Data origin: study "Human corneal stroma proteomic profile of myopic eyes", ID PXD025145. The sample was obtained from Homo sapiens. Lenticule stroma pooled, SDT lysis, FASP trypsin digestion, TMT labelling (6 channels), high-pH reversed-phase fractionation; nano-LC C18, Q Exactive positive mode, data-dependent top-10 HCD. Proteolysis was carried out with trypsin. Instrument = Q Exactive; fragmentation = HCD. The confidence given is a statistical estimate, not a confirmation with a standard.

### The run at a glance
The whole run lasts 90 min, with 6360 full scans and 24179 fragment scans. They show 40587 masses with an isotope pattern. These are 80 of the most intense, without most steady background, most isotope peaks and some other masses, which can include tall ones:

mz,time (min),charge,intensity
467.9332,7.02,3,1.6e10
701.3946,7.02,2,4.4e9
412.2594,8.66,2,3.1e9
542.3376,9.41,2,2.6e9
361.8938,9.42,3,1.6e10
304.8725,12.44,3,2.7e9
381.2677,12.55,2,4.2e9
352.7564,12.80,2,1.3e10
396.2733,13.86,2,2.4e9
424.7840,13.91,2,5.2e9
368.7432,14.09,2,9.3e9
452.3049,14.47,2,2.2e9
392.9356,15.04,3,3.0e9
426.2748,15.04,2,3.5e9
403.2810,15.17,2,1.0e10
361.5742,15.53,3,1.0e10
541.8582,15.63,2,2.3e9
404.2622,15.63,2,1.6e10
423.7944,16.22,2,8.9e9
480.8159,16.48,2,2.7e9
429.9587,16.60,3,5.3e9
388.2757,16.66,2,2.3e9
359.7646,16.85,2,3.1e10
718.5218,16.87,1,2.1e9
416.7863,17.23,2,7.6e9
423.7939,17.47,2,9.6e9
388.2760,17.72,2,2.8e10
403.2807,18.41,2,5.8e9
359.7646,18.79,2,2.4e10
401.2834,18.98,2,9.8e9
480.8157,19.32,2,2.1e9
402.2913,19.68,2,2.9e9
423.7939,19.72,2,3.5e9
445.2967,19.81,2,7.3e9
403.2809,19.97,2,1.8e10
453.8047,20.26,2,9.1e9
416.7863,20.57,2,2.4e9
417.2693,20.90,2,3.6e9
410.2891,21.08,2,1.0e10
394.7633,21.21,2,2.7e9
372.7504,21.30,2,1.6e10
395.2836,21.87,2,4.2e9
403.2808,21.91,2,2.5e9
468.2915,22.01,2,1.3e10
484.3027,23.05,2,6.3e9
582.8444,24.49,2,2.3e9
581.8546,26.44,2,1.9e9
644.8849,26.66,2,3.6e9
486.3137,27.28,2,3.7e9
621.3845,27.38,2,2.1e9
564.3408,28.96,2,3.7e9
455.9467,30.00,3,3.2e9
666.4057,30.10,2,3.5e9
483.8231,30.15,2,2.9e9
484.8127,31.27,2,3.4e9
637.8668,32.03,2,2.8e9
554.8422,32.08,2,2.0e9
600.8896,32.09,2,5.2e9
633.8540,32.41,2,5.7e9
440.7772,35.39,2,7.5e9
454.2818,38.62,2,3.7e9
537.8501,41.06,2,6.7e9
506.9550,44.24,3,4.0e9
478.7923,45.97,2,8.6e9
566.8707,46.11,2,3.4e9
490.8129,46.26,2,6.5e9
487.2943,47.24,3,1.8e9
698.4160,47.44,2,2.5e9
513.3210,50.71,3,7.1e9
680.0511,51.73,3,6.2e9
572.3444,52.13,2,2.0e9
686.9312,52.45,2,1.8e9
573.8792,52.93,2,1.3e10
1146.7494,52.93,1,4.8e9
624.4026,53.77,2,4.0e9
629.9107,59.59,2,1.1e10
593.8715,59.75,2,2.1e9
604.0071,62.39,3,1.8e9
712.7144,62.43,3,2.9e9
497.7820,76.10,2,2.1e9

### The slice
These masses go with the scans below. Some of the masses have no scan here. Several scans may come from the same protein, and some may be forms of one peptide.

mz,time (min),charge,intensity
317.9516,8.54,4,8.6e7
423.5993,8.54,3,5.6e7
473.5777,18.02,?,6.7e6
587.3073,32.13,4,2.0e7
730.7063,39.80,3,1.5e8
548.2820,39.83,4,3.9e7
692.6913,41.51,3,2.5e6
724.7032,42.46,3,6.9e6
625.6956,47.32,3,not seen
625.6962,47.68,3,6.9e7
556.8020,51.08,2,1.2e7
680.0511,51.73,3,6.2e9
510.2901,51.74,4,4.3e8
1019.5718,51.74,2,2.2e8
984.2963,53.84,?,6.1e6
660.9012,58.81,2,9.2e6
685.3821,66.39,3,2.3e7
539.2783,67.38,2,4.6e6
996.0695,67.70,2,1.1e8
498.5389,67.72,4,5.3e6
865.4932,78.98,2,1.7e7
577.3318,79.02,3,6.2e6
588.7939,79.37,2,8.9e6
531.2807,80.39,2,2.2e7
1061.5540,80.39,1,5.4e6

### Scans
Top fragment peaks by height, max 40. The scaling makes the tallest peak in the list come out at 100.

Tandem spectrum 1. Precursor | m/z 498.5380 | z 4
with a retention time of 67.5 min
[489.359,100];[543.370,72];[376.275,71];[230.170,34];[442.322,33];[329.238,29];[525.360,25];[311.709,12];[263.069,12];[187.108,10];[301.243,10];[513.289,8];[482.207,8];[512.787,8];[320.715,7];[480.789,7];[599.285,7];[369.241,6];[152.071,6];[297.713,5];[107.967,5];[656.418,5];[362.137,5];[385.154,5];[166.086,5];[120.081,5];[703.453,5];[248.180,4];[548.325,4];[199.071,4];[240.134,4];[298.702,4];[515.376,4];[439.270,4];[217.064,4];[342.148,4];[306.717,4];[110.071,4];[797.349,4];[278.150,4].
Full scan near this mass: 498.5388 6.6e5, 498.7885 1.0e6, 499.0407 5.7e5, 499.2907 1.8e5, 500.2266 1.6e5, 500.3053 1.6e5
Fragment assignments: 376.28 (y1 +K[+229.1629]), 489.36 (y2 +L), 703.45 (y4 +DV), 329.24 (b1 +[+229.1629]-V), 442.32 (b2 +L), 543.37 (b3 +T), 525.36 (b3-H2O), 301.24 (a1), 515.38 (a3), 263.07 (int(M[+15.9949]D)), 342.15 (int(PPM[+15.9949])), 362.14 (int(VM[+15.9949]D)), 599.29 (int(PPM[+15.9949]GTV)), 230.17 (intact tag)
Sequence: [+229.1629]-VLTPPM[+15.9949]GTVM[+15.9949]DVLK[+229.1629]
Probability: 0.90
From: Transforming growth factor-beta-induced protein ig-h3 (TGFBI, Q15582)

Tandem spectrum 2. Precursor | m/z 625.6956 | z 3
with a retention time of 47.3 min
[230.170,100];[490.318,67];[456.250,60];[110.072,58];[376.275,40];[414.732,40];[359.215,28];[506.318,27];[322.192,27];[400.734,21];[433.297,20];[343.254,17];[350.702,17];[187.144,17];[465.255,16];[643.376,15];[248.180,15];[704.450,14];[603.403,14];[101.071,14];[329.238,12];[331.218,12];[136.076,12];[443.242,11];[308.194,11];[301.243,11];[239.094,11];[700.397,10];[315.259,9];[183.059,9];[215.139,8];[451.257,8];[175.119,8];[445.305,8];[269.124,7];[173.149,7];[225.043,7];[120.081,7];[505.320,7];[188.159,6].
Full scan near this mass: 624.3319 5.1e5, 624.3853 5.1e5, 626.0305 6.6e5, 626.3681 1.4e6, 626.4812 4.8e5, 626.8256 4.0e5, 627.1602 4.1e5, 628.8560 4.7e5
Fragment assignments: 376.28 (y1 +K[+229.1629]), 433.30 (y2 +G), 490.32 (y3 +G), 603.40 (y4 +L), 704.45 (y5 +T), 343.25 (b1 +[+229.1629]-L), 506.32 (b2 +Y), 643.38 (b3 +H), 322.19 (b3 2+), 700.40 (b4 +G), 350.70 (b4 2+), 414.73 (b5 2+ +Q), 465.26 (b6 2+ +T), 456.25 (b6-H2O 2+), 315.26 (a1), 187.14 (int(TL-CO)), 215.14 (int(TL)), 101.07 (imm(Q)), 110.07 (imm(H)), 136.08 (imm(Y)), 230.17 (intact tag)
Sequence: [+229.1629]-LYHGQTLETLGGK[+229.1629]
Probability: 0.99
From: Transforming growth factor-beta-induced protein ig-h3 (TGFBI, Q15582)

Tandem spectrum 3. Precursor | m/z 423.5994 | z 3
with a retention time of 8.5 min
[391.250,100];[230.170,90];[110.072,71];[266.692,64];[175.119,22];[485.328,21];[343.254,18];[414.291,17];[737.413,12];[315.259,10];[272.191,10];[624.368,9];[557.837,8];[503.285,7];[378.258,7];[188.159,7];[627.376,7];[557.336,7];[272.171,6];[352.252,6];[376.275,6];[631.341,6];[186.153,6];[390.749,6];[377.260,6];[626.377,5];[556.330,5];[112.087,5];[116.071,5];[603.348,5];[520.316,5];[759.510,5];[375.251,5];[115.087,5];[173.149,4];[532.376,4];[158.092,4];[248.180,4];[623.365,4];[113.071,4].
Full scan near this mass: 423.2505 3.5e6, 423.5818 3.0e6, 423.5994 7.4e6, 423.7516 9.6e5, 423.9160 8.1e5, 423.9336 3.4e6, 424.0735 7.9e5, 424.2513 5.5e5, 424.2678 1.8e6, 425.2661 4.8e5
Fragment assignments: 175.12 (y1 +R), 532.38 (y2 +K[+229.1629]), 266.69 (y2 2+), 343.25 (b1 +[+229.1629]-I), 414.29 (b2 +A), 485.33 (b3 +A), 737.41 (b5 +HD), 158.09 (y1-NH3), 315.26 (a1), 110.07 (imm(H)), 112.09 (imm(R-NH3)), 230.17 (intact tag)
Sequence: [+229.1629]-IAAHDK[+229.1629]R
Probability: 0.95
From: Transforming growth factor-beta-induced protein ig-h3 (TGFBI, Q15582)

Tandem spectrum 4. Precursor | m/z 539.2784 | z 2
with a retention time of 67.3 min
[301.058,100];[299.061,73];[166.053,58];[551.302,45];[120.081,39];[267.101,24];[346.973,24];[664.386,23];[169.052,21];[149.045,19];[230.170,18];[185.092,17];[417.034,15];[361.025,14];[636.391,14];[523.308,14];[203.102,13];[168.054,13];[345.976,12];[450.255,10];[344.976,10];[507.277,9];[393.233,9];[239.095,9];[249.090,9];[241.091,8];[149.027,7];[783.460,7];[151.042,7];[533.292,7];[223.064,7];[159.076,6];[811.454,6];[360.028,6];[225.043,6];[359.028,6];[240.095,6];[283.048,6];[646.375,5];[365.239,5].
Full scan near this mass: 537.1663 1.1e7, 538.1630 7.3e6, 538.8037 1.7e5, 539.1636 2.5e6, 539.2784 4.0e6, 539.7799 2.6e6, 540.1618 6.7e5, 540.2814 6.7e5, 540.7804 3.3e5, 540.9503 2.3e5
Fragment assignments: 166.05 (y1 +M[+15.9949]), 267.10 (y2 +T), 393.23 (b1 +[+229.1629]-Y), 450.26 (b2 +G), 551.30 (b3 +T), 664.39 (b4 +L), 811.45 (b5 +F), 203.10 (y2-CH4SO), 249.09 (y2-H2O), 533.29 (b3-H2O), 646.38 (b4-H2O), 365.24 (a1), 523.31 (a3), 636.39 (a4), 783.46 (a5), 507.28 (p-CH4SO 2+), 120.08 (imm(F)), 230.17 (intact tag)
Sequence: [+229.1629]-YGTLFTM[+15.9949]
Probability: 0.99
From: Transforming growth factor-beta-induced protein ig-h3 (TGFBI, Q15582)

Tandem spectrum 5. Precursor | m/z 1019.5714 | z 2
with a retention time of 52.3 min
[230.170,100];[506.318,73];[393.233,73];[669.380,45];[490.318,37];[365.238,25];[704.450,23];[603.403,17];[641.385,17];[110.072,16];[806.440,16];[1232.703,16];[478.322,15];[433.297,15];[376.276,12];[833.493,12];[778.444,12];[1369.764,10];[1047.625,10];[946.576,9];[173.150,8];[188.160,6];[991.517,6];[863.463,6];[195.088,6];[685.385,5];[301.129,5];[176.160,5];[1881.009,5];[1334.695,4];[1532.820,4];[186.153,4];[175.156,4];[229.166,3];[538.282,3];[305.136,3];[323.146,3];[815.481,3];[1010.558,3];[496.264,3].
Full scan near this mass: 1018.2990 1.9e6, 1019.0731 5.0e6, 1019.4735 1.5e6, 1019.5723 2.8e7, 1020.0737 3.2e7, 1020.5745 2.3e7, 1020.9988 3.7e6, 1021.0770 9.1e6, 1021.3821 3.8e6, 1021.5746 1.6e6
Relative to scan 2, this peptide measures about 163.06 Da heavier. Shared peaks include that scan's y1, y2, y3, y4 and y5. Shifted by that mass: that scan's b1 to 506.32 (b2 here), b2 to 669.38 (b3 here), b3 to 806.44 (b4 here), b4 to 863.46 (b5 here).
Fragment assignments: 376.28 (y1 +K[+229.1629]), 433.30 (y2 +G), 490.32 (y3 +G), 603.40 (y4 +L), 704.45 (y5 +T), 833.49 (y6 +E), 946.58 (y7 +L), 1047.63 (y8 +T), 1232.70 (y10 +GQ), 1369.76 (y11 +H), 685.39 (y11 2+), 1532.82 (y12 +Y), 393.23 (b1 +[+229.1629]-Y), 506.32 (b2 +L), 669.38 (b3 +Y), 806.44 (b4 +H), 863.46 (b5 +G), 991.52 (b6 +Q), 1334.70 (b9 +TLE), 815.48 (y6-H2O), 365.24 (a1), 478.32 (a2), 641.39 (a3), 778.44 (a4), 1010.56 (p-H2O 2+), 195.09 (int(HG)), 301.13 (int(YH)), 323.15 (int(HGQ)), 110.07 (imm(H)), 230.17 (intact tag)
Sequence: [+229.1629]-YLYHGQTLETLGGK[+229.1629]
Probability: 0.99
From: Transforming growth factor-beta-induced protein ig-h3 (TGFBI, Q15582)

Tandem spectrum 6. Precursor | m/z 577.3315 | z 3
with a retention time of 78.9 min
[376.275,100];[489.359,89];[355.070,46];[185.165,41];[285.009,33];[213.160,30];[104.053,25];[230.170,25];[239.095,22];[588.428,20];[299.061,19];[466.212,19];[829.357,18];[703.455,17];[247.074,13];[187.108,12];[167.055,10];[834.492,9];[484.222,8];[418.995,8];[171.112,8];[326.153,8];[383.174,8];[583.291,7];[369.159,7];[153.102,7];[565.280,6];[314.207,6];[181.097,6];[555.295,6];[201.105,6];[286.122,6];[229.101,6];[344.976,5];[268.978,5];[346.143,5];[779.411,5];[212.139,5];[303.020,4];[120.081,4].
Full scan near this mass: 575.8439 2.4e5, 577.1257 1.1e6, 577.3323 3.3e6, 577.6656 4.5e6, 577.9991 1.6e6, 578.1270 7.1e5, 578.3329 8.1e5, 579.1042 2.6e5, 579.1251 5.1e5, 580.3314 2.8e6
Compared with scan 1, the neutral mass is about 261.15 Da lighter. The peaks in common include that scan's y1, y2 and y4.
Fragment assignments: 376.28 (y1 +K[+229.1629]), 489.36 (y2 +L), 588.43 (y3 +V), 703.46 (y4 +D), 834.49 (y5 +M), 213.16 (b2 +VL), 314.21 (b3 +T), 779.41 (b8-H2O), 185.17 (a2), 201.11 (int(PM-CO)), 229.10 (int(PM)), 247.07 (int(MD)), 286.12 (int(PMG)), 326.15 (int(PPM)), 346.14 (int(VMD)), 383.17 (int(PPMG)), 484.22 (int(PPMGT)), 583.29 (int(PPMGTV)), 104.05 (imm(M)), 230.17 (intact tag)
Sequence: VLTPPMGTVMDVLK[+229.1629]
Probability: 0.99
From: Transforming growth factor-beta-induced protein ig-h3 (TGFBI, Q15582)

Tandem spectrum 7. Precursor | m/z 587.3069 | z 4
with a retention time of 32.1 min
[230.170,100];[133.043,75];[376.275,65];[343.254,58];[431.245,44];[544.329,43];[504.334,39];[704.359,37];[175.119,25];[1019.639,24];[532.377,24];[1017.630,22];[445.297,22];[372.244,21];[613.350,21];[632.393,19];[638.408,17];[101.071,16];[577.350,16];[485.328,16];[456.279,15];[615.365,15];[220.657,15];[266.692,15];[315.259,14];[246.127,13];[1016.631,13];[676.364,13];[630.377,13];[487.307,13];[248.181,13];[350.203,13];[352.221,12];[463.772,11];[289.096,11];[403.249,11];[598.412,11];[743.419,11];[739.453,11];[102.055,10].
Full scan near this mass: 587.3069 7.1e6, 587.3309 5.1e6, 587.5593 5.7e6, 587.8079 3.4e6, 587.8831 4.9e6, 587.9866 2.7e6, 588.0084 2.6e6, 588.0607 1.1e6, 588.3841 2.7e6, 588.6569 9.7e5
Against scan 3, the neutral mass is about 1077.42 Da heavier. Recurring here: that scan's y1, y2 and y2 2+.
Fragment assignments: 175.12 (y1 +R), 532.38 (y2 +K[+229.1629]), 266.69 (y2 2+), 463.77 (y6 2+), 431.25 (b2 +[+229.1629]-NS), 544.33 (b3 +L), 704.36 (b4 +C[+57.0215]), 630.38 (y3-NH3), 403.25 (a2), 676.36 (a4), 102.06 (imm(E)), 133.04 (imm(C(cam))), 230.17 (intact tag)
Sequence: [+229.1629]-NSLC[+57.0215]IENSC[+57.0215]IAAHDK[+229.1629]R
Probability: 0.90
From: Transforming growth factor-beta-induced protein ig-h3 (TGFBI, Q15582)

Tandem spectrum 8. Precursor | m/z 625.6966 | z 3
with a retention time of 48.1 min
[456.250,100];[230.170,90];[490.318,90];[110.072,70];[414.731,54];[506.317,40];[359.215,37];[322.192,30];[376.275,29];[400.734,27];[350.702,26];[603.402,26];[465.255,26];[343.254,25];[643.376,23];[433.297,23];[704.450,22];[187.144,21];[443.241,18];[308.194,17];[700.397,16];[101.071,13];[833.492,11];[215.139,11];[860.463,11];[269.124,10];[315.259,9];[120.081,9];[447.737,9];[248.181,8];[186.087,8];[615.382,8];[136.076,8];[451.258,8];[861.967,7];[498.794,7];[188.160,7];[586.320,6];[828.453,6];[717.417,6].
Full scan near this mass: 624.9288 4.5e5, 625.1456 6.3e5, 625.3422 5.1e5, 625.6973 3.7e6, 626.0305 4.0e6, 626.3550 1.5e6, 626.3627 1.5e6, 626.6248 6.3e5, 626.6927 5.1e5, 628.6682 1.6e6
The same precursor as scan 2. Recurring here: that scan's b4 2+, b5 2+, b6 2+, y1, y2, y3, y4 and y5.
Fragment assignments: 376.28 (y1 +K[+229.1629]), 433.30 (y2 +G), 490.32 (y3 +G), 603.40 (y4 +L), 704.45 (y5 +T), 833.49 (y6 +E), 343.25 (b1 +[+229.1629]-L), 506.32 (b2 +Y), 643.38 (b3 +H), 322.19 (b3 2+), 700.40 (b4 +G), 350.70 (b4 2+), 828.45 (b5 +Q), 414.73 (b5 2+), 465.26 (b6 2+ +T), 586.32 (b8 2+ +LE), 456.25 (b6-H2O 2+), 315.26 (a1), 615.38 (a3), 186.09 (int(GQ)), 187.14 (int(TL-CO)), 215.14 (int(TL)), 101.07 (imm(Q)), 110.07 (imm(H)), 136.08 (imm(Y)), 230.17 (intact tag)
Sequence: [+229.1629]-LYHGQTLETLGGK[+229.1629]
Probability: 0.99
From: Transforming growth factor-beta-induced protein ig-h3 (TGFBI, Q15582)

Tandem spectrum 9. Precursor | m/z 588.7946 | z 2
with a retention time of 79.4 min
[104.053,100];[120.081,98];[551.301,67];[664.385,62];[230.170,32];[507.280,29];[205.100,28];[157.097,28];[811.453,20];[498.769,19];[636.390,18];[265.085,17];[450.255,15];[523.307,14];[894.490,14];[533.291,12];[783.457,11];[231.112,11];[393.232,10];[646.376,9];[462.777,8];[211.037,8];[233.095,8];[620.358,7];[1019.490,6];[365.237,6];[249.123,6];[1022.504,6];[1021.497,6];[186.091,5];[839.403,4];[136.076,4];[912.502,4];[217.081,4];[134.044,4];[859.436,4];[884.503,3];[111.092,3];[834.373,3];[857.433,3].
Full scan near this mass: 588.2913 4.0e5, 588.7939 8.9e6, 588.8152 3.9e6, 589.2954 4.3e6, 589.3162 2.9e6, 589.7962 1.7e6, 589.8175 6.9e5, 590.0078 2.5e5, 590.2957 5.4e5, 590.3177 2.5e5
Against scan 4, this peptide measures about 99.03 Da heavier. Shared peaks include scan 4's b1, b2, b3, b4 and b5. Moved by the same mass: that scan's y1 to 265.09 (y2 here).
Fragment assignments: 134.04 (y1 +D), 265.09 (y2 +M), 393.23 (b1 +[+229.1629]-Y), 450.26 (b2 +G), 551.30 (b3 +T), 664.39 (b4 +L), 811.45 (b5 +F), 912.50 (b6 +T), 533.29 (b3-H2O), 646.38 (b4-H2O), 894.49 (b6-H2O), 365.24 (a1), 523.31 (a3), 636.39 (a4), 783.46 (a5), 884.50 (a6), 205.10 (int(TM-CO)), 231.11 (int(FT-H2O)), 233.10 (int(TM)), 249.12 (int(FT)), 104.05 (imm(M)), 120.08 (imm(F)), 136.08 (imm(Y)), 230.17 (intact tag)
Sequence: [+229.1629]-YGTLFTMD
Probability: 0.99
From: Transforming growth factor-beta-induced protein ig-h3 (TGFBI, Q15582)

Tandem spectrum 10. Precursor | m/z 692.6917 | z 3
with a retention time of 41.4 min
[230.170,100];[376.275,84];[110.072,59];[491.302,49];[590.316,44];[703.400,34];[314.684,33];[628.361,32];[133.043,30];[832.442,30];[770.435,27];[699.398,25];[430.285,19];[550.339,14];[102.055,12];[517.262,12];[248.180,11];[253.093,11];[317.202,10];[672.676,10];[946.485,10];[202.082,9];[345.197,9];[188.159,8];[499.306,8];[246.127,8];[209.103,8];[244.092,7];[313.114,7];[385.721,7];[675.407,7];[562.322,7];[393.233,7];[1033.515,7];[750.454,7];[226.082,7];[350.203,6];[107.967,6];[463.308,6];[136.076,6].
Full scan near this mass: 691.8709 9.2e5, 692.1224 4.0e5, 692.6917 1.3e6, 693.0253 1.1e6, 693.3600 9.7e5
Fragment assignments: 376.28 (y1 +K[+229.1629]), 491.30 (y2 +D), 628.36 (y3 +H), 314.68 (y3 2+), 699.40 (y4 +A), 350.20 (y4 2+), 770.44 (y5 +A), 385.72 (y5 2+), 317.20 (b1 +[+229.1629]-S), 430.29 (b2 +L), 590.32 (b3 +C[+57.0215]), 703.40 (b4 +I), 832.44 (b5 +E), 946.49 (b6 +N), 1033.52 (b7 +S), 562.32 (a3), 675.41 (a4), 202.08 (int(NS)), 209.10 (int(AH)), 226.08 (int(EN-H2O)), 244.09 (int(EN)), 253.09 (int(HD)), 102.06 (imm(E)), 110.07 (imm(H)), 133.04 (imm(C(cam))), 230.17 (intact tag)
Sequence: [+229.1629]-SLC[+57.0215]IENSC[+57.0215]IAAHDK[+229.1629]
Probability: 0.99
From: Transforming growth factor-beta-induced protein ig-h3 (TGFBI, Q15582)

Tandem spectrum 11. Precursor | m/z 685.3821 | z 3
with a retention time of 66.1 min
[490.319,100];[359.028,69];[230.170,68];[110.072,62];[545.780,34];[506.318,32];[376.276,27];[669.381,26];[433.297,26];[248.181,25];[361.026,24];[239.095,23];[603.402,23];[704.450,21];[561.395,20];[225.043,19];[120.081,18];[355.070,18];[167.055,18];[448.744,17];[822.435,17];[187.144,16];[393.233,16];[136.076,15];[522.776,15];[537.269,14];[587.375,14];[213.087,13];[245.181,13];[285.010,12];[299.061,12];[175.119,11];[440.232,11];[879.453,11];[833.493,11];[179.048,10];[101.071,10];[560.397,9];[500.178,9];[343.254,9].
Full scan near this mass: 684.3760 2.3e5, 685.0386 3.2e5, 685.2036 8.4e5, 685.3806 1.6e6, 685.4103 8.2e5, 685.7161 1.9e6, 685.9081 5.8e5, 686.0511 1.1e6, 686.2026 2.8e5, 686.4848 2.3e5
Compared with scan 5, the neutral mass is about 16.00 Da heavier. The peaks in common include that scan's b2, b3, y1, y2, y3, y4, y5 and y6. Moved by the same mass: scan 5's b4 to 822.44, b5 to 879.45.
Fragment assignments: 376.28 (y1 +K[+229.1629]), 433.30 (y2 +G), 490.32 (y3 +G), 603.40 (y4 +L), 704.45 (y5 +T), 833.49 (y6 +E), 393.23 (b1 +[+229.1629]-Y), 506.32 (b2 +L), 669.38 (b3 +Y), 822.44 (b4 +H[+15.9949]), 879.45 (b5 +G), 440.23 (b5 2+), 545.78 (b7-H2O 2+), 101.07 (imm(Q)), 110.07 (imm(H)), 136.08 (imm(Y)), 230.17 (intact tag)
Sequence: [+229.1629]-YLYH[+15.9949]GQTLETLGGK[+229.1629]
Probability: 0.90
From: Transforming growth factor-beta-induced protein ig-h3 (TGFBI, Q15582)

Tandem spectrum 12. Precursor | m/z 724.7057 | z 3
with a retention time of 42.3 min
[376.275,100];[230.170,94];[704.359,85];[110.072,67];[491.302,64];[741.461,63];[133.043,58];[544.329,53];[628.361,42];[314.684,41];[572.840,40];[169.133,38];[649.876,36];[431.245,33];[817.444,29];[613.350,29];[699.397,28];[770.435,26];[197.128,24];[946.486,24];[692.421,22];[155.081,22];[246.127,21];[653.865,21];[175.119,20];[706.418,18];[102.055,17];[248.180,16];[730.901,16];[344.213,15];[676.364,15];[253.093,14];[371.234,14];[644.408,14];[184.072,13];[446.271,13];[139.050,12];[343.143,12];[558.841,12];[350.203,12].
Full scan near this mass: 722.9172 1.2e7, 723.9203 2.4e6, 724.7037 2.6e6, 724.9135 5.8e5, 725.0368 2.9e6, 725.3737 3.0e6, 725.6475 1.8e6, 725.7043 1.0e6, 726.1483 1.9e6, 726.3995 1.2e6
Against scan 10, this peptide measures about 96.04 Da heavier. The peaks in common include scan 10's y1, y2, y3, y3 2+, y4, y4 2+ and y5.
Fragment assignments: 376.28 (y1 +K[+229.1629]), 491.30 (y2 +D), 628.36 (y3 +H), 314.68 (y3 2+), 699.40 (y4 +A), 350.20 (y4 2+), 770.44 (y5 +A), 344.21 (b1 +[+229.1629]-N), 431.25 (b2 +S), 544.33 (b3 +L), 704.36 (b4 +C[+57.0215]), 817.44 (b5 +I), 946.49 (b6 +E), 676.36 (a4), 184.07 (int(NS[-18.0106])), 253.09 (int(HD)), 343.14 (int(S[-18.0106]C[+57.0215]I)), 102.06 (imm(E)), 110.07 (imm(H)), 133.04 (imm(C(cam))), 230.17 (intact tag)
Sequence: [+229.1629]-NSLC[+57.0215]IENS[-18.0106]C[+57.0215]IAAHDK[+229.1629]
Probability: 0.85
From: Transforming growth factor-beta-induced protein ig-h3 (TGFBI, Q15582)

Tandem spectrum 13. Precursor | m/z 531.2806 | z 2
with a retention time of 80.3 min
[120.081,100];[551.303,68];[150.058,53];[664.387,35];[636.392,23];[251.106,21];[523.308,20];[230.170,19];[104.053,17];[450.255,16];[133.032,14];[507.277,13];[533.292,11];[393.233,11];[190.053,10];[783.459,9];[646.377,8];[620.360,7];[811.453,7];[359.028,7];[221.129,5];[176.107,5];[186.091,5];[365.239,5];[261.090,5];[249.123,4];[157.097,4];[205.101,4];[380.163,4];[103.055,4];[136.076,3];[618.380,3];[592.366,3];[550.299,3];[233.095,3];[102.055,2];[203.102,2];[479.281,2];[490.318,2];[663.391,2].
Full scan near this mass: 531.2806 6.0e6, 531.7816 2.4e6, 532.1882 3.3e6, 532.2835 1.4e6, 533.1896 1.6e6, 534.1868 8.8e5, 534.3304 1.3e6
Relative to scan 4, the neutral mass is about 16.00 Da lighter. The peaks in common include that scan's b1, b2, b3, b4 and b5. Moved by the same mass: that scan's y1 to 150.06, y2 to 251.11.
Fragment assignments: 150.06 (y1 +M), 251.11 (y2 +T), 393.23 (b1 +[+229.1629]-Y), 450.26 (b2 +G), 551.30 (b3 +T), 664.39 (b4 +L), 811.45 (b5 +F), 233.10 (y2-H2O), 380.16 (y3-H2O), 533.29 (b3-H2O), 646.38 (b4-H2O), 365.24 (a1), 523.31 (a3), 636.39 (a4), 783.46 (a5), 221.13 (int(FT-CO)), 249.12 (int(FT)), 104.05 (imm(M)), 120.08 (imm(F)), 136.08 (imm(Y)), 230.17 (intact tag)
Sequence: [+229.1629]-YGTLFTM
Probability: 0.99
From: Transforming growth factor-beta-induced protein ig-h3 (TGFBI, Q15582)

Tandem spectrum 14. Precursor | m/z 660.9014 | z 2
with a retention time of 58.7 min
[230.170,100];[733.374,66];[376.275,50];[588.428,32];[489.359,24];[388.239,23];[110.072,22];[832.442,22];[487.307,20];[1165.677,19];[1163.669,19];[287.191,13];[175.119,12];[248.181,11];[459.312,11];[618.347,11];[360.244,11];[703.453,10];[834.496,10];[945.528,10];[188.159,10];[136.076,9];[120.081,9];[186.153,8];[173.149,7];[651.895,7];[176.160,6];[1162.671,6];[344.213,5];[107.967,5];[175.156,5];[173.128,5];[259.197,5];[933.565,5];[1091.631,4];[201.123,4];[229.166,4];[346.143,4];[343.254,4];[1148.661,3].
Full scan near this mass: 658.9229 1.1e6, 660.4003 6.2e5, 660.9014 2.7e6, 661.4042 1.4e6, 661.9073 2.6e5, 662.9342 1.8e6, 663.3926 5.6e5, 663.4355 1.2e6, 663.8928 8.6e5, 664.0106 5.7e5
Compared with scan 6, this peptide measures about 409.18 Da lighter. Shared peaks include that scan's y1, y2, y3, y4 and y5.
Fragment assignments: 376.28 (y1 +K[+229.1629]), 489.36 (y2 +L), 588.43 (y3 +V), 703.45 (y4 +D), 834.50 (y5 +M), 933.57 (y6 +V), 287.19 (b1 +[+229.1629]-G), 388.24 (b2 +T), 487.31 (b3 +V), 618.35 (b4 +M), 733.37 (b5 +D), 832.44 (b6 +V), 945.53 (b7 +L), 259.20 (a1), 360.24 (a2), 459.31 (a3), 651.90 (p-H2O 2+), 173.13 (int(TV-CO)), 201.12 (int(TV)), 346.14 (int(VMD)), 230.17 (intact tag)
Sequence: [+229.1629]-GTVMDVLK[+229.1629]
Probability: 0.99
From: Transforming growth factor-beta-induced protein ig-h3 (TGFBI, Q15582)

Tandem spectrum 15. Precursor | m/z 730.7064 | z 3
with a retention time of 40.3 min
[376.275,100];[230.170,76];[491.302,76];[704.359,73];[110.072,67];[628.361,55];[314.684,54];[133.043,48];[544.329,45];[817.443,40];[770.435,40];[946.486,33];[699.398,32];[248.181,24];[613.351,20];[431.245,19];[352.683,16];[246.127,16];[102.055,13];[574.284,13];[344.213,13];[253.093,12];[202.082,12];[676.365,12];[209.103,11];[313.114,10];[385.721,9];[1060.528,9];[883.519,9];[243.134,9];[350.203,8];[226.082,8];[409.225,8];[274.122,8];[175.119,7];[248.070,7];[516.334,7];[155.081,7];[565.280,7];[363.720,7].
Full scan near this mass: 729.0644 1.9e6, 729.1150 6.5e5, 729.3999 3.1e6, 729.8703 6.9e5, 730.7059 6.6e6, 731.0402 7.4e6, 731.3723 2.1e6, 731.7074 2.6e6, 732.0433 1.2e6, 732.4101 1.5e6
Relative to scan 12, this peptide measures about 18.00 Da heavier. Recurring here: scan 12's b6, y1, y2, y3, y3 2+, y4, y4 2+ and y5.
Fragment assignments: 376.28 (y1 +K[+229.1629]), 491.30 (y2 +D), 628.36 (y3 +H), 314.68 (y3 2+), 699.40 (y4 +A), 350.20 (y4 2+), 770.44 (y5 +A), 385.72 (y5 2+), 883.52 (y6 +I), 344.21 (b1 +[+229.1629]-N), 431.25 (b2 +S), 544.33 (b3 +L), 704.36 (b4 +C[+57.0215]), 817.44 (b5 +I), 946.49 (b6 +E), 1060.53 (b7 +N), 516.33 (a3), 676.37 (a4), 202.08 (int(NS)), 209.10 (int(AH)), 243.13 (int(IE)), 246.13 (int(LC[+57.0215]-CO)), 248.07 (int(SC[+57.0215])), 253.09 (int(HD)), 274.12 (int(LC[+57.0215])), 102.06 (imm(E)), 110.07 (imm(H)), 133.04 (imm(C(cam))), 230.17 (intact tag)
Sequence: [+229.1629]-NSLC[+57.0215]IENSC[+57.0215]IAAHDK[+229.1629]
Probability: 0.99
From: Transforming growth factor-beta-induced protein ig-h3 (TGFBI, Q15582)

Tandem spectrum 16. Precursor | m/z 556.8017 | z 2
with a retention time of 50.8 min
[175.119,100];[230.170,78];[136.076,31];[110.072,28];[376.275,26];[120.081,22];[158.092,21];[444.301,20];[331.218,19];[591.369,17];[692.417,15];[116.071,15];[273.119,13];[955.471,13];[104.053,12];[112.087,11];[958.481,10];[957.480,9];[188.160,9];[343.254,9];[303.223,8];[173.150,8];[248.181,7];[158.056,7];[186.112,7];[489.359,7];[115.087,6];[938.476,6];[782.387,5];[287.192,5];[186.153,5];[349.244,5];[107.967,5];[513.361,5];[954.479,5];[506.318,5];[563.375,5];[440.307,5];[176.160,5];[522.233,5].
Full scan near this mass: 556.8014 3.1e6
Fragment assignments: 175.12 (y1 +R), 522.23 (y4 +TMD), 782.39 (y6 +LF), 331.22 (b1 +[+229.1629]-T), 444.30 (b2 +L), 591.37 (b3 +F), 692.42 (b4 +T), 938.48 (b6 +MD), 158.09 (y1-NH3), 273.12 (y2-NH3), 303.22 (a1), 563.38 (a3), 104.05 (imm(M)), 112.09 (imm(R-NH3)), 120.08 (imm(F)), 230.17 (intact tag)
Sequence: [+229.1629]-TLFTMDR
Probability: 0.95
From: Transforming growth factor-beta-induced protein ig-h3 (TGFBI, Q15582)

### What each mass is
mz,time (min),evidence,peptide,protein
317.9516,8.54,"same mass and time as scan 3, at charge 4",[+229.1629]-IAAHDK[+229.1629]R,TGFBI
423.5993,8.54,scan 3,[+229.1629]-IAAHDK[+229.1629]R,TGFBI
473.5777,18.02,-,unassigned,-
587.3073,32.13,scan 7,[+229.1629]-NSLC[+57.0215]IENSC[+57.0215]IAAHDK[+229.1629]R,TGFBI
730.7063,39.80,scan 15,[+229.1629]-NSLC[+57.0215]IENSC[+57.0215]IAAHDK[+229.1629],TGFBI
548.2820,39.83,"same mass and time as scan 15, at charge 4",[+229.1629]-NSLC[+57.0215]IENSC[+57.0215]IAAHDK[+229.1629],TGFBI
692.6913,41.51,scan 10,[+229.1629]-SLC[+57.0215]IENSC[+57.0215]IAAHDK[+229.1629],TGFBI
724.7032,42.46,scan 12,[+229.1629]-NSLC[+57.0215]IENS[-18.0106]C[+57.0215]IAAHDK[+229.1629],TGFBI
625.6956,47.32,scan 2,[+229.1629]-LYHGQTLETLGGK[+229.1629],TGFBI
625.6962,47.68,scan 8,[+229.1629]-LYHGQTLETLGGK[+229.1629],TGFBI
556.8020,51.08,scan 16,[+229.1629]-TLFTMDR,TGFBI
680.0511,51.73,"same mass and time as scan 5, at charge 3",[+229.1629]-YLYHGQTLETLGGK[+229.1629],TGFBI
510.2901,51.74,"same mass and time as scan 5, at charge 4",[+229.1629]-YLYHGQTLETLGGK[+229.1629],TGFBI
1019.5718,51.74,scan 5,[+229.1629]-YLYHGQTLETLGGK[+229.1629],TGFBI
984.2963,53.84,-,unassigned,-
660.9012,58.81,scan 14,[+229.1629]-GTVMDVLK[+229.1629],TGFBI
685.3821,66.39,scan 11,[+229.1629]-YLYH[+15.9949]GQTLETLGGK[+229.1629],TGFBI
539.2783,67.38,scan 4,[+229.1629]-YGTLFTM[+15.9949],TGFBI
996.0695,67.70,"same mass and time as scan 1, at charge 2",[+229.1629]-VLTPPM[+15.9949]GTVM[+15.9949]DVLK[+229.1629],TGFBI
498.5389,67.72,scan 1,[+229.1629]-VLTPPM[+15.9949]GTVM[+15.9949]DVLK[+229.1629],TGFBI
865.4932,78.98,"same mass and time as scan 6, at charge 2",VLTPPMGTVMDVLK[+229.1629],TGFBI
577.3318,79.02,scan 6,VLTPPMGTVMDVLK[+229.1629],TGFBI
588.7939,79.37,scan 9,[+229.1629]-YGTLFTMD,TGFBI
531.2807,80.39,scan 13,[+229.1629]-YGTLFTM,TGFBI
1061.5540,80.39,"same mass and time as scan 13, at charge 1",[+229.1629]-YGTLFTM,TGFBI

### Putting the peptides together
- Scans 1, 2, 3, 4, 5, 6, 7, 8, 9, 10, 11, 12, 13, 14, 15 and 16: 11 peptides of Transforming growth factor-beta-induced protein ig-h3 (TGFBI, Q15582). These scans cover residues 448-461, 470-485 and 488-510 of its 683 residues.